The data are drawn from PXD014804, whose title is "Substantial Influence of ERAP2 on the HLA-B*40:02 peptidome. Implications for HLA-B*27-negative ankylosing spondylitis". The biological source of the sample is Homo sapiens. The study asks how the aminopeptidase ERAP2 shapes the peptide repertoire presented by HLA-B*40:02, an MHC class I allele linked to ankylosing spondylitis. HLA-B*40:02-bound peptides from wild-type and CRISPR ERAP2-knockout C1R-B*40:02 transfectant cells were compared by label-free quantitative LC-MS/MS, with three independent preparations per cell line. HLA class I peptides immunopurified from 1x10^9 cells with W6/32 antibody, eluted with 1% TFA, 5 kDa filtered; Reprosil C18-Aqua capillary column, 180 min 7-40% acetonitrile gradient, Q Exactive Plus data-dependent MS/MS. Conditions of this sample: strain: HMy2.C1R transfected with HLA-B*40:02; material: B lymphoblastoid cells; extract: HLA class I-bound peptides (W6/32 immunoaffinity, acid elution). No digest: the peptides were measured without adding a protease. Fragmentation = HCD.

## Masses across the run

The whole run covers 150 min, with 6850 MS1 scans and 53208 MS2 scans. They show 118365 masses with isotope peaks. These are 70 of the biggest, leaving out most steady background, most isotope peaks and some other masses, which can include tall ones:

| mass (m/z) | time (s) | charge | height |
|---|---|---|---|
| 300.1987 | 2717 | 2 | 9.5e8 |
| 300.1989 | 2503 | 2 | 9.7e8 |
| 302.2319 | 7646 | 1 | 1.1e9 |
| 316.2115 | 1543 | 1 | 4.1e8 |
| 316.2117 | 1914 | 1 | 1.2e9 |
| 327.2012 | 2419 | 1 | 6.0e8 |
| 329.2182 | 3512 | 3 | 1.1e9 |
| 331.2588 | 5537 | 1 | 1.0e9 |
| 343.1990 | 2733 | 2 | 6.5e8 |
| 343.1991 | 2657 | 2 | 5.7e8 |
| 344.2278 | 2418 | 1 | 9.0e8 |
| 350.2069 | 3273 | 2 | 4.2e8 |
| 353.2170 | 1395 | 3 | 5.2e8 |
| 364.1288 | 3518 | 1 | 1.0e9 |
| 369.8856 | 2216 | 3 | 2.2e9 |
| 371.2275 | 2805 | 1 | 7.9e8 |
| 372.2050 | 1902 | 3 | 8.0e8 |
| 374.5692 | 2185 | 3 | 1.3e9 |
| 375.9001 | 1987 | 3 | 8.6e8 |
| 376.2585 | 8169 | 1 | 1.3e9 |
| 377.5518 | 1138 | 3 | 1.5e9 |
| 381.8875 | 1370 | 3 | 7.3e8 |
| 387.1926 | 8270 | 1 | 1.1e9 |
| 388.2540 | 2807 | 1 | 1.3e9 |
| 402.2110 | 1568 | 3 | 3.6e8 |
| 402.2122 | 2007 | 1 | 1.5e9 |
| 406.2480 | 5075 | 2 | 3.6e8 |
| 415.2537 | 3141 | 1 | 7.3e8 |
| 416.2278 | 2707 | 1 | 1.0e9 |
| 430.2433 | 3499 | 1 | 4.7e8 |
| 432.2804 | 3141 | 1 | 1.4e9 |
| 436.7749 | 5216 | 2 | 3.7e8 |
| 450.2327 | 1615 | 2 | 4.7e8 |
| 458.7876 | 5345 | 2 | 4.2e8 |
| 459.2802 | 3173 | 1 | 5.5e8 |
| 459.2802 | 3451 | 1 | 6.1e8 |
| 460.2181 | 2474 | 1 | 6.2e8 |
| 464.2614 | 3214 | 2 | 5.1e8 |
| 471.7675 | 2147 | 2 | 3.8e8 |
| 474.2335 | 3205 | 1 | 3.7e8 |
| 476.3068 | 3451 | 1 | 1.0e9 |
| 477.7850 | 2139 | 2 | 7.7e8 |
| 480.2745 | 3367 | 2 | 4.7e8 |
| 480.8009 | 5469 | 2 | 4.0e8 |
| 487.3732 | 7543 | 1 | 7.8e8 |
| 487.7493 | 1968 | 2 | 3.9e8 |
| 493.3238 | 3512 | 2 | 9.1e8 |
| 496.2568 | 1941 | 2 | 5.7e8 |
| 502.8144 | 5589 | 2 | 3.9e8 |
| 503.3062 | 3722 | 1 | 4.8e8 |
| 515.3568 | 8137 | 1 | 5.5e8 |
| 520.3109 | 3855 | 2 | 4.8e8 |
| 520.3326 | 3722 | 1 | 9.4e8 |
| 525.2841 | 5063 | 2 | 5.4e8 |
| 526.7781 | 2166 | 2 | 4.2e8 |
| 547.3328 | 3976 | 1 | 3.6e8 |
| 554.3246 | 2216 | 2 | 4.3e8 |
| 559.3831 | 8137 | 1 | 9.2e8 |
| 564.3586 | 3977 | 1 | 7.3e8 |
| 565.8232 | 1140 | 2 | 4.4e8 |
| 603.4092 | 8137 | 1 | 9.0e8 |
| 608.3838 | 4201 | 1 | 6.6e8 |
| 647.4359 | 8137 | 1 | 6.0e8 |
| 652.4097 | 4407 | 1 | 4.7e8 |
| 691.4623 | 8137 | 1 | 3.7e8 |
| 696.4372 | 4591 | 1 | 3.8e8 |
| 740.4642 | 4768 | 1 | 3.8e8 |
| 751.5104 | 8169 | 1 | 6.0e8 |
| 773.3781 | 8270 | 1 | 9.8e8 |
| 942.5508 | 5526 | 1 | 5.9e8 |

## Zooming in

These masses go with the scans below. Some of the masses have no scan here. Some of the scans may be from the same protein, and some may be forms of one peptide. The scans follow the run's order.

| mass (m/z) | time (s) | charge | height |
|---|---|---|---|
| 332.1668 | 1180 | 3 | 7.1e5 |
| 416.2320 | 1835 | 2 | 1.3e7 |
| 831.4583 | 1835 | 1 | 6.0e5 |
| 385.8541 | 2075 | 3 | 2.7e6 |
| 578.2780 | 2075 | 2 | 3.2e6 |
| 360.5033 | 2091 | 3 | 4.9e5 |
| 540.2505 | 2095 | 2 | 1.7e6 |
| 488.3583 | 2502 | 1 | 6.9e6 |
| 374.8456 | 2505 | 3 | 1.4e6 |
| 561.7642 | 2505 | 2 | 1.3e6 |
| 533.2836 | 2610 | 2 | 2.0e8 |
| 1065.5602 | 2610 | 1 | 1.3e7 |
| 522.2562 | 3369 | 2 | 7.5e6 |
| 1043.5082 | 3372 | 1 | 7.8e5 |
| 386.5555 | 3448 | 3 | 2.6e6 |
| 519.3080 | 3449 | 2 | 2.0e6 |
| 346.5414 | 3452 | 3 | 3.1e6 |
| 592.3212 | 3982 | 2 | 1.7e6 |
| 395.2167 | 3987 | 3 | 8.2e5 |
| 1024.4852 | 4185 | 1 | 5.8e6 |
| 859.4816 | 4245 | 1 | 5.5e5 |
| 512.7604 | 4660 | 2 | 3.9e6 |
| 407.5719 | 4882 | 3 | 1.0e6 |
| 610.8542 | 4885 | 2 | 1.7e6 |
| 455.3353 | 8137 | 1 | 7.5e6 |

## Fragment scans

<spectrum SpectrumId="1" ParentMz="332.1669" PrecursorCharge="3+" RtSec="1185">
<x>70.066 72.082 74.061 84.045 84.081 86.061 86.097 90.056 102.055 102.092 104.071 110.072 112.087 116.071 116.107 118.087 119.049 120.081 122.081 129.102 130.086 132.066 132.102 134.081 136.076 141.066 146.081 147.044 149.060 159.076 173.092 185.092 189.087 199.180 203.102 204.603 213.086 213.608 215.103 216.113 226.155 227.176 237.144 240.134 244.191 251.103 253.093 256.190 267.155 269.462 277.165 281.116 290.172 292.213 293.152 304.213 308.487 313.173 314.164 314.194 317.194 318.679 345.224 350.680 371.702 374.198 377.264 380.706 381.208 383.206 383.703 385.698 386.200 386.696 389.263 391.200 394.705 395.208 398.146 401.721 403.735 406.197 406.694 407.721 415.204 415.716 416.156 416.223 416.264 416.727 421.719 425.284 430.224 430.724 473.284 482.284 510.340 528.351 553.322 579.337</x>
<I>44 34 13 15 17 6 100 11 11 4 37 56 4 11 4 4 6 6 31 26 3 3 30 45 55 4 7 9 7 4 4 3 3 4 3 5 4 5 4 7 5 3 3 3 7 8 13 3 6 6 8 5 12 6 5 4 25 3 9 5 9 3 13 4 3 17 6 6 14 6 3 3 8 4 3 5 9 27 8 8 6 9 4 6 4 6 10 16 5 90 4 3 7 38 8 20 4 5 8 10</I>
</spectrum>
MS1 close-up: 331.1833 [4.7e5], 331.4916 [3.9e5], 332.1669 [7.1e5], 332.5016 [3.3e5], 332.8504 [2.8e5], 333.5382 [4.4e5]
Proposed peptide: HDYPHRVA
Conf.: 99%
From: Tyrosine-protein phosphatase non-receptor type 2 (PTPN2, P17706)
What each peak is: y1 90.056 | y3 345.224 | y4 482.284 | y5 579.337 | y5++ 290.172 | y6++ 371.702 | b2 253.093 | b3 416.156 | b3-H2O 398.146 | immonium P 70.066 | immonium V 72.082 | immonium H 110.072 | immonium R-NH3 112.087 | immonium Y 136.076

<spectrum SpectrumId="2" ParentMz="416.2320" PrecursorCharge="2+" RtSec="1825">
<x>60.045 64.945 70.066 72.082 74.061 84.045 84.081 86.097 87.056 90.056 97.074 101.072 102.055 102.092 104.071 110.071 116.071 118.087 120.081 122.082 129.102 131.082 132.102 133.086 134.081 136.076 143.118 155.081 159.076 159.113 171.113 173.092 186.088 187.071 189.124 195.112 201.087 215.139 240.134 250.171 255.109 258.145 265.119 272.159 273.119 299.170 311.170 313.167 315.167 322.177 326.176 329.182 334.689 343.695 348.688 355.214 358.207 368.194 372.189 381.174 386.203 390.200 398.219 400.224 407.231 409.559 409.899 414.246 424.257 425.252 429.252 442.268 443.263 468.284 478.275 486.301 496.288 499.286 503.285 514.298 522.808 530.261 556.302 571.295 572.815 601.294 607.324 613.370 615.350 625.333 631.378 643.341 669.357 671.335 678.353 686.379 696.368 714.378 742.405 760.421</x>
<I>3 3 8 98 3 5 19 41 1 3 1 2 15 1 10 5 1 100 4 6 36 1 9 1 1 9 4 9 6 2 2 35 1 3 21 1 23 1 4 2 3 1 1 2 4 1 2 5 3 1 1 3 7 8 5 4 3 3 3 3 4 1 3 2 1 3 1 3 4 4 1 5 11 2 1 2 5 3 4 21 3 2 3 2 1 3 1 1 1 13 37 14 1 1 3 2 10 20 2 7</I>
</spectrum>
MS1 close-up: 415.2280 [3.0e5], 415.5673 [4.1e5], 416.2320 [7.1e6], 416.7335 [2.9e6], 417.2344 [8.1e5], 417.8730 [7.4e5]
Proposed peptide: AEKLGGSAV
Conf.: 99%
From: Cofilin-1 (CFL1, P23528)
What each peak is: y1 118.087 | y2 189.124 | y5 390.200 | y6 503.285 | y7 631.378 | y8 760.421 | b2 201.087 | b3 329.182 | b4 442.268 | b5 499.286 | b7 643.341 | b7++ 322.177 | b8 714.378 | y2-H2O 171.113 | y3-H2O 258.145 | y4-H2O 315.167 | y5-H2O 372.189 | y7-H2O 613.370 | y8-H2O 742.405 | b3-H2O 311.170 | b4-H2O 424.257 | b7-H2O 625.333 | b7-H2O++ 313.167 | b8-H2O 696.368 | b8-H2O++ 348.688 | a2 173.092 | a7 615.350 | a8 686.379 | prec-H2O++ 407.231 | int(SA-CO) 131.082 | int(SA) 159.076 | int(GGSA) 273.119 | immonium S 60.045 | immonium V 72.082 | immonium E-H2O 84.045 | immonium K-NH3 84.081 | immonium L/I 86.097 | immonium E 102.055

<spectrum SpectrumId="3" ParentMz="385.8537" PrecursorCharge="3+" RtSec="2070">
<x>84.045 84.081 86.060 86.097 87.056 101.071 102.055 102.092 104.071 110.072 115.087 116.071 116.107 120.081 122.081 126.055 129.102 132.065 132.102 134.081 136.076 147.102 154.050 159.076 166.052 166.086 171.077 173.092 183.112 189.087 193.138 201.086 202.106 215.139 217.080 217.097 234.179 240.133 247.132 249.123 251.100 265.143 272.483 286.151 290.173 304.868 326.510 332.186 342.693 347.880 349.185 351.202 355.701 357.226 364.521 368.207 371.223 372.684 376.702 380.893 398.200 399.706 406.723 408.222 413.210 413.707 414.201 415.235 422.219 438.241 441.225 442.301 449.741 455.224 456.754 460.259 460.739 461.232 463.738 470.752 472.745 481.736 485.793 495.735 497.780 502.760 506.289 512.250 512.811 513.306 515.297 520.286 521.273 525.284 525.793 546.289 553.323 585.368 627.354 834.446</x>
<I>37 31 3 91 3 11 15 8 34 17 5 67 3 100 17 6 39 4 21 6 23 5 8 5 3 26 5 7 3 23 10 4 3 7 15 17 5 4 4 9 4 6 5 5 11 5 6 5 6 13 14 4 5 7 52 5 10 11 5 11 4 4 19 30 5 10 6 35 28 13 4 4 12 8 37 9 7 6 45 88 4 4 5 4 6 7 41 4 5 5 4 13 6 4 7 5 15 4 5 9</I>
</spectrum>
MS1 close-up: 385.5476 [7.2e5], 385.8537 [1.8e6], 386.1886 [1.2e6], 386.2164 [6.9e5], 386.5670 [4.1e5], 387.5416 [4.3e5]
Proposed peptide: SEKRENVM[+15.9949]F
Conf.: 90%
From: Monoacylglycerol lipase ABHD2 (ABHD2, P08910)
What each peak is: y1 166.086 | b2 217.080 | b3++ 173.092 | b6++ 372.684 | b7++ 422.219 | b8++ 495.735 | y2-CH4SO 249.123 | y7-H2O++ 461.232 | b7-H2O++ 413.210 | b7-NH3++ 413.707 | a2 189.087 | prec-CH4SO+++ 364.521 | immonium E-H2O 84.045 | immonium K-NH3 84.081 | immonium N 87.056 | immonium E 102.055 | immonium F 120.081

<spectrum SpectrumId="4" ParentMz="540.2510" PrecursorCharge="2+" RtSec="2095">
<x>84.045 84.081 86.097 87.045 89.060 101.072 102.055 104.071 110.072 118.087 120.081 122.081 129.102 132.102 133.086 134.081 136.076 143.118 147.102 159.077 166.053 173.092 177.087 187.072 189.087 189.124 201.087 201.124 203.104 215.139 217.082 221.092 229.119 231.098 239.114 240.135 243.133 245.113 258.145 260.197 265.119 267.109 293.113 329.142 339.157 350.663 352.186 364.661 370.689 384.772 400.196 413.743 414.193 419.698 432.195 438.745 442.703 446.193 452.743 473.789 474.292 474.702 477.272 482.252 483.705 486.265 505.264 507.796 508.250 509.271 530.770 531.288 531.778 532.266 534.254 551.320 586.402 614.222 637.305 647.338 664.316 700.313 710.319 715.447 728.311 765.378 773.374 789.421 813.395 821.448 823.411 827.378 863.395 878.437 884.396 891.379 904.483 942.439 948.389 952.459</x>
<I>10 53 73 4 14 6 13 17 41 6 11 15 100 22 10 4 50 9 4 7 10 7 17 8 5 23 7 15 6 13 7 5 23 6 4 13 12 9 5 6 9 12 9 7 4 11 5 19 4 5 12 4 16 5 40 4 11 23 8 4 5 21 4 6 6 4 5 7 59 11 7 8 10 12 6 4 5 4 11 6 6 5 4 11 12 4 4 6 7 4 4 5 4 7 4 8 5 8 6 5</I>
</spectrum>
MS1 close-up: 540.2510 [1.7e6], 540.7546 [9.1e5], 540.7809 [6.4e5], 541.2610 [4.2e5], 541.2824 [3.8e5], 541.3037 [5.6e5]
Proposed peptide: HERSM[+15.9949]AYGL
Conf.: 99%
From: Hippocampus abundant transcript 1 protein (MFSD14A, Q96MC6)
What each peak is: y1 132.102 | y2 189.124 | y3 352.186 | y7 813.395 | y8 942.439 | b2 267.109 | b5++ 329.142 | b6 728.311 | b6++ 364.661 | b7 891.379 | b7++ 446.193 | b8++ 474.702 | y8-CH4SO 878.437 | b6-CH4SO 664.316 | b7-CH4SO 827.378 | b8-CH4SO 884.396 | a2 239.114 | prec-CH4SO++ 508.250 | immonium E-H2O 84.045 | immonium L/I 86.097 | immonium E 102.055 | immonium H 110.072 | immonium Y 136.076

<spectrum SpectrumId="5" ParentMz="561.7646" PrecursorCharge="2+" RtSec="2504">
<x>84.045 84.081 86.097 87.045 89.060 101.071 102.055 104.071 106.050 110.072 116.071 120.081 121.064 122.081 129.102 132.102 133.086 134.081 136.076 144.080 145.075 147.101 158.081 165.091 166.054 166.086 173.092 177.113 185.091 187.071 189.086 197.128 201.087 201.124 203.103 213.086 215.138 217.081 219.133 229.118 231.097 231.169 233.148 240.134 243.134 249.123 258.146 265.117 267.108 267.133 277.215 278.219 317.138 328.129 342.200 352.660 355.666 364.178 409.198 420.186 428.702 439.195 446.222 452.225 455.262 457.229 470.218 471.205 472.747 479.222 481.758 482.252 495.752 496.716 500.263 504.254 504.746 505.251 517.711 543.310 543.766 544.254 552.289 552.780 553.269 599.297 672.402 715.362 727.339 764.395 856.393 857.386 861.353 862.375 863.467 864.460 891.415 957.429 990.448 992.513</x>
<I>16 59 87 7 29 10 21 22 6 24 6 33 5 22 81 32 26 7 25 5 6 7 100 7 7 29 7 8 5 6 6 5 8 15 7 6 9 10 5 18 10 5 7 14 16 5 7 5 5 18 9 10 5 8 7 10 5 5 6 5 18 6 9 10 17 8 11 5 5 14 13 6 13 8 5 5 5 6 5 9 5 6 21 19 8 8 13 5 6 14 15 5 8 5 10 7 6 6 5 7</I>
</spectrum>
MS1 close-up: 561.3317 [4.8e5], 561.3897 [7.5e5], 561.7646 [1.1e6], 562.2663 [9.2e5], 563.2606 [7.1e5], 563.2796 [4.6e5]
Proposed peptide: KEGHFQETF
Conf.: 99%
From: Breast cancer type 2 susceptibility protein (BRCA2, P51587)
What each peak is: y1 166.086 | y2 267.133 | b2 258.146 | b4 452.225 | b5 599.297 | b6 727.339 | b6++ 364.178 | b7 856.393 | b7++ 428.702 | b8 957.429 | b8++ 479.222 | y2-H2O 249.123 | b2-H2O 240.134 | b6-NH3++ 355.666 | b7-NH3++ 420.186 | b8-H2O++ 470.218 | immonium E-H2O 84.045 | immonium K-NH3 84.081 | immonium Q 101.071 | immonium E 102.055 | immonium H 110.072 | immonium F 120.081

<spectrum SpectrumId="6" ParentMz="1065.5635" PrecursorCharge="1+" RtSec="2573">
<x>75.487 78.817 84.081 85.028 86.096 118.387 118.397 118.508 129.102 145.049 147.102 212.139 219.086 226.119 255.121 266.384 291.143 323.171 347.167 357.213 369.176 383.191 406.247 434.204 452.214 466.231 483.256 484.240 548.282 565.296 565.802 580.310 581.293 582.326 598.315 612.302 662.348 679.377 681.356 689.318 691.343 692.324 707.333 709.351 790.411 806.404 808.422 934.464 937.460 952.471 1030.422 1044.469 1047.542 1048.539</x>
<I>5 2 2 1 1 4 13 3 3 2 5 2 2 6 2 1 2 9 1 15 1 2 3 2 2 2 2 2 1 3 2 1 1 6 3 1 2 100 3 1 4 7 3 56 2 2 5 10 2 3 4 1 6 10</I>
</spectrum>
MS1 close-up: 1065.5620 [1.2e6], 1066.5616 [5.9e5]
Proposed peptide: KEEPPQPQL
Conf.: 99%
From: GEL complex subunit OPTI (RAB5IF, Q9BUV8)
What each peak is: y3 357.213 | y5 582.326 | y6 679.377 | y7 808.422 | y8 937.460 | b4 484.240 | b5 581.293 | b6 709.351 | b7 806.404 | b8 934.464 | y5-NH3 565.296 | y6-NH3 662.348 | y7-H2O 790.411 | b4-H2O 466.231 | b6-H2O 691.343 | b6-NH3 692.324 | a6 681.356 | prec-H2O 1047.542 | prec-NH3 1048.539 | int(PQ) 226.119 | int(PPQ) 323.171 | int(EPPQ) 452.214 | int(PPQPQ) 548.282 | immonium K-NH3 84.081 | immonium L/I 86.096

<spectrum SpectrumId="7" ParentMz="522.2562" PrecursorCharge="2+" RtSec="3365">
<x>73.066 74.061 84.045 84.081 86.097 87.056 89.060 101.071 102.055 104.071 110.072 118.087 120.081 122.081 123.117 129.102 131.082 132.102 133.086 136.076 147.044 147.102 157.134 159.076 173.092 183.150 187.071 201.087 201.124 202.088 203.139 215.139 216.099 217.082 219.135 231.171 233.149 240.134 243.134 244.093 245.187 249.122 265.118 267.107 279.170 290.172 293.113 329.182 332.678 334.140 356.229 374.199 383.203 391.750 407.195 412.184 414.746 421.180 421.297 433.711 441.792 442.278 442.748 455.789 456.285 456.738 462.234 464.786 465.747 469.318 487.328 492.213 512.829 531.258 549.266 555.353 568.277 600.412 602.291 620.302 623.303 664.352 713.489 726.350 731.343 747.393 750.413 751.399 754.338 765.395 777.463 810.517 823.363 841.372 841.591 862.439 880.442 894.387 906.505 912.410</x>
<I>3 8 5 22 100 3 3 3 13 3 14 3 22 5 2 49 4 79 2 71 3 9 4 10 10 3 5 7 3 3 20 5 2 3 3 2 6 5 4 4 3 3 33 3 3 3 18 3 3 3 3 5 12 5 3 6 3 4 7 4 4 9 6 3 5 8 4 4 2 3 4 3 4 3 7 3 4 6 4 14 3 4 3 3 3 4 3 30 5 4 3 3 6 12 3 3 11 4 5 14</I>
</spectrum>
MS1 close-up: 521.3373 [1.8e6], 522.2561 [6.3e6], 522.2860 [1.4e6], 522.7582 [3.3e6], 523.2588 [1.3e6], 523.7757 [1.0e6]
Proposed peptide: YEKFGESAL
Conf.: 99%
From: BLOC-2 complex member HPS5 (HPS5, Q9UPZ3)
What each peak is: y1 132.102 | y2 203.139 | y3 290.172 | y6 623.303 | y7 751.399 | y8 880.442 | b2 293.113 | b4 568.277 | b6 754.338 | b7 841.372 | b8 912.410 | y8-H2O 862.439 | b7-H2O 823.363 | b7-H2O++ 412.184 | a2 265.118 | a6 726.350 | int(SA-CO) 131.082 | int(SA) 159.076 | int(GE) 187.071 | int(ES) 217.082 | int(FGE) 334.140 | int(EKFG) 462.234 | immonium E-H2O 84.045 | immonium K-NH3 84.081 | immonium L/I 86.097 | immonium E 102.055 | immonium F 120.081 | immonium Y 136.076
Another precursor seems to contribute: HERLQTFL (2+), giving b2 267.107 | y2 279.170 | b5 664.352 | b6 765.395 | y6 777.463 | y7 906.505

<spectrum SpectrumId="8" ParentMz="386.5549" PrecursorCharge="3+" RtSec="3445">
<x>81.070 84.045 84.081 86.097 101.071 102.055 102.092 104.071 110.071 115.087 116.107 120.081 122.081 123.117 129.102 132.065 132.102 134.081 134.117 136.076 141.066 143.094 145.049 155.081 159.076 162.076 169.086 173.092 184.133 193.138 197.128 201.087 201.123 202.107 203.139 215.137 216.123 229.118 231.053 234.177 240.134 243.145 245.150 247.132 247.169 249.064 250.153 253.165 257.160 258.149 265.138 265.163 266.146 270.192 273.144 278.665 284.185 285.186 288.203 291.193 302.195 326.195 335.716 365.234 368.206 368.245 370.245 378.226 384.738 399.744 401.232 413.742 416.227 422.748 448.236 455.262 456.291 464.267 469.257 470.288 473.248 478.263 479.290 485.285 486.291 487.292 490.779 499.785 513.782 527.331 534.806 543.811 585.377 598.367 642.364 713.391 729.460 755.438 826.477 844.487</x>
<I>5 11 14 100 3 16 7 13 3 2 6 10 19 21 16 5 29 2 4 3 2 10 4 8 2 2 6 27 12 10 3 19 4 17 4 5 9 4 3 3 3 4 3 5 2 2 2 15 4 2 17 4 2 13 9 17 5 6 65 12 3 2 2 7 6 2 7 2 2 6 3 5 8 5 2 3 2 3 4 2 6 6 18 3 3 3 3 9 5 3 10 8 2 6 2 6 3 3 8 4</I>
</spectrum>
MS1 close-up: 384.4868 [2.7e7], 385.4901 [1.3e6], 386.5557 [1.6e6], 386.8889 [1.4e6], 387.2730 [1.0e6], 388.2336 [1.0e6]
Proposed peptide: AELDKRIEAL
Conf.: 99%
From: Coiled-coil domain-containing protein 9 (CCDC9, Q9Y3X0)
What each peak is: y1 132.102 | y2 203.139 | y6 729.460 | y6++ 365.234 | y7 844.487 | y7++ 422.748 | y8++ 479.290 | y9++ 543.811 | b2 201.087 | b6 713.391 | b7 826.477 | b7++ 413.742 | b8++ 478.263 | b9++ 513.782 | y8-H2O++ 470.288 | y9-H2O++ 534.806 | b8-H2O++ 469.257 | a2 173.092 | int(KRIE) 527.331 | immonium E-H2O 84.045 | immonium K-NH3 84.081 | immonium L/I 86.097 | immonium E 102.055

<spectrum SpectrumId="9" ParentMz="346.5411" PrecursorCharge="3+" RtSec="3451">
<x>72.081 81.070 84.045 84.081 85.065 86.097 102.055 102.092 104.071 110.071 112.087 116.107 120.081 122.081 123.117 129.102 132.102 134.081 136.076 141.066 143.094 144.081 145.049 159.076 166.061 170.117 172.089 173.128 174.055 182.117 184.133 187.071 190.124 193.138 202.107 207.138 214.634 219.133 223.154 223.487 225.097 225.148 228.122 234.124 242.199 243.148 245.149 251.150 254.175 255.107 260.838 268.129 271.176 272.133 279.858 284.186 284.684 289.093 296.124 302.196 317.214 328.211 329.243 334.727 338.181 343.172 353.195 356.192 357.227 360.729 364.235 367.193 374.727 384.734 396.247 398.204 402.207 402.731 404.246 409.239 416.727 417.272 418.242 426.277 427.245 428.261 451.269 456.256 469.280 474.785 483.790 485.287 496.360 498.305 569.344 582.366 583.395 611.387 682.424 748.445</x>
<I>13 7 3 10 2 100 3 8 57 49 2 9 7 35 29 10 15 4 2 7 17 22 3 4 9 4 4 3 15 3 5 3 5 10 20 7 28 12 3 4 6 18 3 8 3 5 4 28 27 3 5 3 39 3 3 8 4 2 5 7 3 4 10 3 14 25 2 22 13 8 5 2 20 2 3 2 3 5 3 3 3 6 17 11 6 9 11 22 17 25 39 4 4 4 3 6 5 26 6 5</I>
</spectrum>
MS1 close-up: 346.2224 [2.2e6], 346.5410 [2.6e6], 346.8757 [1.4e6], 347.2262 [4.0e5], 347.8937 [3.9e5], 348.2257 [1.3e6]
Proposed peptide: ADRILIHSL
Conf.: 99%
From: Coiled-coil domain-containing protein 22 (CCDC22, O60826)
What each peak is: y1 132.102 | y2 219.133 | y3 356.192 | y4 469.280 | y5 582.366 | y7++ 426.277 | y8++ 483.790 | b2 187.071 | b3 343.172 | b3++ 172.089 | b4 456.256 | b5 569.344 | b6 682.424 | y3-H2O 338.181 | y4-H2O 451.269 | y7-H2O++ 417.272 | y8-H2O++ 474.785 | a2 159.076 | a4 428.261 | int(LIH) 364.235 | int(RILI) 496.360 | int(DRIL) 498.305 | immonium L/I 86.097 | immonium H 110.071 | immonium R-NH3 112.087

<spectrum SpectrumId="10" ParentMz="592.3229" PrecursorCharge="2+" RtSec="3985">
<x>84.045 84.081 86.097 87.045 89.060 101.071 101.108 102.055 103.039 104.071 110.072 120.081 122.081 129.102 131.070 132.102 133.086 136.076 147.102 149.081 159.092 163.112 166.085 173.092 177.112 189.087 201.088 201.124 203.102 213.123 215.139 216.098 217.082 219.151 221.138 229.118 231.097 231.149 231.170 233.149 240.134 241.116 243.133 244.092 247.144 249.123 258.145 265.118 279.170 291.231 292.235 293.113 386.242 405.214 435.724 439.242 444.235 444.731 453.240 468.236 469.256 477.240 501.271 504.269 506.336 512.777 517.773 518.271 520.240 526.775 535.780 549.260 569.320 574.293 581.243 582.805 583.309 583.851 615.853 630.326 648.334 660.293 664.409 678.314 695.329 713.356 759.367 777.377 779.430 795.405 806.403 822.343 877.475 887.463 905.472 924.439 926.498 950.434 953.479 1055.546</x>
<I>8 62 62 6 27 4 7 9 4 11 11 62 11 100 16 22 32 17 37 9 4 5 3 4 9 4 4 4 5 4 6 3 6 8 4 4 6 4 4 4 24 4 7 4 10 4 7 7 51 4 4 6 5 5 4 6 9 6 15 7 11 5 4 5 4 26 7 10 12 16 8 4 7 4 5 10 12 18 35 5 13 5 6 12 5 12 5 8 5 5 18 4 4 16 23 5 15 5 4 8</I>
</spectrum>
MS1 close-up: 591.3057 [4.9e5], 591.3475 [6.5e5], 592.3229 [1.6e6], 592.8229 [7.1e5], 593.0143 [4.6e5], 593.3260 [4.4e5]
Proposed peptide: KEFDGTKVFL
Conf.: 99%
From: tRNA (cytosine(72)-C(5))-methyltransferase NSUN6 (NSUN6, Q8TEA1)
What each peak is: y1 132.102 | y2 279.170 | y4 506.336 | y6 664.409 | y7 779.430 | y8 926.498 | y9 1055.546 | b2 258.145 | b3 405.214 | b4 520.240 | b6 678.314 | b7 806.403 | b8 905.472 | b8++ 453.240 | b9++ 526.775 | b2-H2O 240.134 | b2-NH3 241.116 | b6-H2O 660.293 | b8-H2O 887.463 | b8-H2O++ 444.235 | b8-NH3++ 444.731 | b9-H2O++ 517.773 | a1 101.108 | a8 877.475 | int(GTKV) 386.242 | immonium E-H2O 84.045 | immonium K-NH3 84.081 | immonium L/I 86.097 | immonium E 102.055 | immonium F 120.081

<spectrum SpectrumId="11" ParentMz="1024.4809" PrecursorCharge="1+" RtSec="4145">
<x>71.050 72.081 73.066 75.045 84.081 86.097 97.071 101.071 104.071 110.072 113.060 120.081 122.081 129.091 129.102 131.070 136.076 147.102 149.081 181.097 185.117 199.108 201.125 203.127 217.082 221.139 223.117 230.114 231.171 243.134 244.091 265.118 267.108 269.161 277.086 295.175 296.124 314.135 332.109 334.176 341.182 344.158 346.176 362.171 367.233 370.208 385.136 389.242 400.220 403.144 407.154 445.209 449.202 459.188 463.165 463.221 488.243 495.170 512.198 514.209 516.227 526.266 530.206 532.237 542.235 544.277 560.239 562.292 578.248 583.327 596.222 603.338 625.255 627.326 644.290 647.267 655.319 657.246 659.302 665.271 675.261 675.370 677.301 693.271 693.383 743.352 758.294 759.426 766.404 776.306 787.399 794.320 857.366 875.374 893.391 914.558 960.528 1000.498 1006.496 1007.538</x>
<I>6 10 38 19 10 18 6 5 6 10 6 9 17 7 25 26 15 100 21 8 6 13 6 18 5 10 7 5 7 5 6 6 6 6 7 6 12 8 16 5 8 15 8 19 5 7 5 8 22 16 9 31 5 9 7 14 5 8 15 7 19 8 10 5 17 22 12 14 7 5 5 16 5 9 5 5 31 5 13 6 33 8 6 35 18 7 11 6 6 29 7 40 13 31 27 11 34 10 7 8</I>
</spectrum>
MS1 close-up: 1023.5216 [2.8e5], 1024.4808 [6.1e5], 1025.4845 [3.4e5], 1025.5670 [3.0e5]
Proposed peptide: SEDPTYTVL
Conf.: 99%
From: Protein FAM43A (FAM43A, Q8N2R8)
What each peak is: y2 231.171 | y6 693.383 | b2 217.082 | b3 332.109 | b5 530.206 | b6 693.271 | b7 794.320 | b8 893.391 | y6-H2O 675.370 | b5-H2O 512.198 | b6-H2O 675.261 | b7-H2O 776.306 | b8-H2O 875.374 | int(DPT-H2O) 296.124 | int(DPT) 314.135 | int(PTY-H2O) 344.158 | int(PTY) 362.171 | int(PTYT) 463.221 | int(PTYTV) 562.292 | immonium V 72.081 | immonium L/I 86.097 | immonium Y 136.076

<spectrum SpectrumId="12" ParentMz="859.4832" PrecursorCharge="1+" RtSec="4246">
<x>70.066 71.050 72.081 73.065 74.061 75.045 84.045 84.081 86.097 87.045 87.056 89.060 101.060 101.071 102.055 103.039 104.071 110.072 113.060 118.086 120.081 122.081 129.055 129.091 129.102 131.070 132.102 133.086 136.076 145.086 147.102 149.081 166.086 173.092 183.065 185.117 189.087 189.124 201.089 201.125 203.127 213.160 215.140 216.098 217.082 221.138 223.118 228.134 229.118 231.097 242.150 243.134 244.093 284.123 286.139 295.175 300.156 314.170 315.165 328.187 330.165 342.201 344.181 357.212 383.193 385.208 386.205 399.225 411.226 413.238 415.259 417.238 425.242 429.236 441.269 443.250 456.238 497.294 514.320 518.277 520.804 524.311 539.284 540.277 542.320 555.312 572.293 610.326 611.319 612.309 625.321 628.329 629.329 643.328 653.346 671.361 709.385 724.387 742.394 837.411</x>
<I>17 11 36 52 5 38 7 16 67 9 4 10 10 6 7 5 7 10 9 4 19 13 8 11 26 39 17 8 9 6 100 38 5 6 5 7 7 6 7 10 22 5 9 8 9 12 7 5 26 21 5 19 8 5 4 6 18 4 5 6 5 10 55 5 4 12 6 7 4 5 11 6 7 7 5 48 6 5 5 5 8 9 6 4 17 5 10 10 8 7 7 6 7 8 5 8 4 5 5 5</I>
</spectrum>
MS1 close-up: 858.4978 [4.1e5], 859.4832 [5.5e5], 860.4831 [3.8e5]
Proposed peptide: TELVVEAV
Conf.: 90%
From: Coiled-coil domain-containing protein 22 (CCDC22, O60826)
What each peak is: y1 118.086 | y2 189.124 | y4 417.238 | b2 231.097 | b3 344.181 | b4 443.250 | b5 542.320 | b6 671.361 | b7 742.394 | y3-H2O 300.156 | y4-H2O 399.225 | b4-H2O 425.242 | b5-H2O 524.311 | b6-H2O 653.346 | b7-H2O 724.387 | a1 74.061 | a4 415.259 | a5 514.320 | int(VVE) 328.187 | int(ELV) 342.201 | int(ELVV) 441.269 | immonium V 72.081 | immonium E-H2O 84.045 | immonium L/I 86.097 | immonium E 102.055

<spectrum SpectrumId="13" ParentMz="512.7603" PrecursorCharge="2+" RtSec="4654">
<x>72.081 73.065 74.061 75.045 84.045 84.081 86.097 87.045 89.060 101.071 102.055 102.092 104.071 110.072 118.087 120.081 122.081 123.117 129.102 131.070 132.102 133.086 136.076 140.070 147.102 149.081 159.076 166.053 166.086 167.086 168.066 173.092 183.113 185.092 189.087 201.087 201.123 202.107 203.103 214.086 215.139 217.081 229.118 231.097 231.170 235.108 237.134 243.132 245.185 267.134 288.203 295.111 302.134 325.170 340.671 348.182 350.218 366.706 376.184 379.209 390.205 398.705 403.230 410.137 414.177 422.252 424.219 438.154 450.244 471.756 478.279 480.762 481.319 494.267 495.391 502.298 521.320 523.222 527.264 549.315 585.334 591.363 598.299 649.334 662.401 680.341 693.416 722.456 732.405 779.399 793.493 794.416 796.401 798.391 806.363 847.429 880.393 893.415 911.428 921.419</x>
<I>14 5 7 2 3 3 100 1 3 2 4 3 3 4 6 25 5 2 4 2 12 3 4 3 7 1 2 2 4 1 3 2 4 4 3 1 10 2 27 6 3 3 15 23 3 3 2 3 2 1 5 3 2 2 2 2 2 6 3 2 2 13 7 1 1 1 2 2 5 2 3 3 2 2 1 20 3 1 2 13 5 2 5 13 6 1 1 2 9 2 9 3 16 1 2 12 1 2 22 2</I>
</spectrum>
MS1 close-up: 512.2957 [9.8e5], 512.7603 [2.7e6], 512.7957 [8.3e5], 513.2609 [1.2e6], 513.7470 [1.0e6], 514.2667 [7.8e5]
Proposed peptide: IDFM[+15.9949]VDRL
Conf.: 99%
From: Maspardin (SPG21, Q9NZD8)
What each peak is: y1 132.102 | y2 288.203 | y3 403.230 | y4 502.298 | y5 649.334 | y5++ 325.170 | y6 796.401 | y6++ 398.705 | y7 911.428 | b2 229.118 | b3 376.184 | b4 523.222 | b7 893.415 | y5-CH4SO 585.334 | y6-CH4SO 732.405 | y6-CH4SO++ 366.706 | y7-CH4SO 847.429 | a2 201.123 | prec-CH4SO++ 480.762 | int(FM[+15.9949]) 295.111 | int(DFM[+15.9949]) 410.137 | immonium V 72.081 | immonium L/I 86.097 | immonium F 120.081

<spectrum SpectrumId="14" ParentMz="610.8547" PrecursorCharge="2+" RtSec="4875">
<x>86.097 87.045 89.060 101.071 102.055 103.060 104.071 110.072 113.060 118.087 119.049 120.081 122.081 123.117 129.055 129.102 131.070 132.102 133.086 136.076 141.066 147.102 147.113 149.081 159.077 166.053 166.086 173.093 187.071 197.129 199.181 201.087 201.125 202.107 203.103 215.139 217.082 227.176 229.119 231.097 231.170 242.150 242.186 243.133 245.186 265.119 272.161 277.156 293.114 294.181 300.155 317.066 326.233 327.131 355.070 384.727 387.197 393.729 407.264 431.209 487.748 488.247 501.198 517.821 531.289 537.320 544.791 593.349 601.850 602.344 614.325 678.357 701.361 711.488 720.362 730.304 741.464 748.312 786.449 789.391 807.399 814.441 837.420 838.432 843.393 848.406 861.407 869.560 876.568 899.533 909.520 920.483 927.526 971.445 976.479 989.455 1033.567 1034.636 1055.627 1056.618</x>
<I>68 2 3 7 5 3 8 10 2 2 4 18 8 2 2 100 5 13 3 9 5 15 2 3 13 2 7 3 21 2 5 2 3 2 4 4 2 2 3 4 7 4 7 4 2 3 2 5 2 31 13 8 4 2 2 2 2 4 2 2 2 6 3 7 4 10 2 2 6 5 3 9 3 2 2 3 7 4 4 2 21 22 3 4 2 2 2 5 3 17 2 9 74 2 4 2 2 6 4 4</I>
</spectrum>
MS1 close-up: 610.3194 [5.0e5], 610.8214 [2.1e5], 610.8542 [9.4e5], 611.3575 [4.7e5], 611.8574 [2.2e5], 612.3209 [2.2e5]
Proposed peptide: GESALRSLIKF
Conf.: 99%
From: BLOC-2 complex member HPS5 (HPS5, Q9UPZ3)
What each peak is: y1 166.086 | y2 294.181 | y3 407.264 | y7 876.568 | y9 1034.636 | y9++ 517.821 | b2 187.071 | b6 614.325 | b7 701.361 | b8 814.441 | b9 927.526 | b10 1055.627 | y2-NH3 277.156 | b4-H2O 327.131 | b9-H2O 909.520 | a2 159.077 | a8 786.449 | a9 899.533 | prec-H2O++ 601.850 | prec-NH3++ 602.344 | int(SAL) 272.161 | immonium L/I 86.097 | immonium E 102.055 | immonium F 120.081

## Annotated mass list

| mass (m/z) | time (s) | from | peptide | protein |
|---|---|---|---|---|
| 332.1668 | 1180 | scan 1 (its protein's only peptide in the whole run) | HDYPHRVA | PTPN2 (rests on one peptide) |
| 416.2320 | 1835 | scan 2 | AEKLGGSAV | CFL1 |
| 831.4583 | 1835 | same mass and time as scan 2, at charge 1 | AEKLGGSAV | CFL1 |
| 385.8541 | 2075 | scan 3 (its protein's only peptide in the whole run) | SEKRENVM[+15.9949]F | ABHD2 (rests on one peptide) |
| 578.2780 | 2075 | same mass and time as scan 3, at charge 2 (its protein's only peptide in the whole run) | SEKRENVM[+15.9949]F | ABHD2 (rests on one peptide) |
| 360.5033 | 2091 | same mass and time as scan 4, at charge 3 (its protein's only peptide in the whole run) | HERSM[+15.9949]AYGL | MFSD14A (rests on one peptide) |
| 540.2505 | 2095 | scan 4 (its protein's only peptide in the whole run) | HERSM[+15.9949]AYGL | MFSD14A (rests on one peptide) |
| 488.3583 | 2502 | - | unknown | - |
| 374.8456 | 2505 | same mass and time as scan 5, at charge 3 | KEGHFQETF | BRCA2 |
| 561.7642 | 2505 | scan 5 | KEGHFQETF | BRCA2 |
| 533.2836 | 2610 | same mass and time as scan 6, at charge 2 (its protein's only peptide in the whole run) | KEEPPQPQL | RAB5IF (rests on one peptide) |
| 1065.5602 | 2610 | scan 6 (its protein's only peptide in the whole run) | KEEPPQPQL | RAB5IF (rests on one peptide) |
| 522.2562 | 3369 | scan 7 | YEKFGESAL | HPS5 |
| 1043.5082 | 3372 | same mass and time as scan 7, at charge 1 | YEKFGESAL | HPS5 |
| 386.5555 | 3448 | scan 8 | AELDKRIEAL | CCDC9 |
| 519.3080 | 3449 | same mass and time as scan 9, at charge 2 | ADRILIHSL | CCDC22 |
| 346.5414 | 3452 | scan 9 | ADRILIHSL | CCDC22 |
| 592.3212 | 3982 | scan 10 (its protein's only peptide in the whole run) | KEFDGTKVFL | NSUN6 (rests on one peptide) |
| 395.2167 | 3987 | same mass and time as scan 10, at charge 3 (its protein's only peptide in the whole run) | KEFDGTKVFL | NSUN6 (rests on one peptide) |
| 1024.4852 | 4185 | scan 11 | SEDPTYTVL | FAM43A |
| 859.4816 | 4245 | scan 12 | TELVVEAV | CCDC22 |
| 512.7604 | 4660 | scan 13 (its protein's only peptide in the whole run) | IDFM[+15.9949]VDRL | SPG21 (rests on one peptide) |
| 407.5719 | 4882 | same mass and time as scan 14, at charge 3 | GESALRSLIKF | HPS5 |
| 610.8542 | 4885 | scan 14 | GESALRSLIKF | HPS5 |
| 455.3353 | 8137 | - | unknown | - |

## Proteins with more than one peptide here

- Scans 7 and 14: 2 peptides of BLOC-2 complex member HPS5 (HPS5, Q9UPZ3). These scans cover residues 856-870 of its 1129 residues.
- Scans 9 and 12: 2 peptides of Coiled-coil domain-containing protein 22 (CCDC22, O60826). These scans cover residues 4-12 and 31-38 of its 627 residues.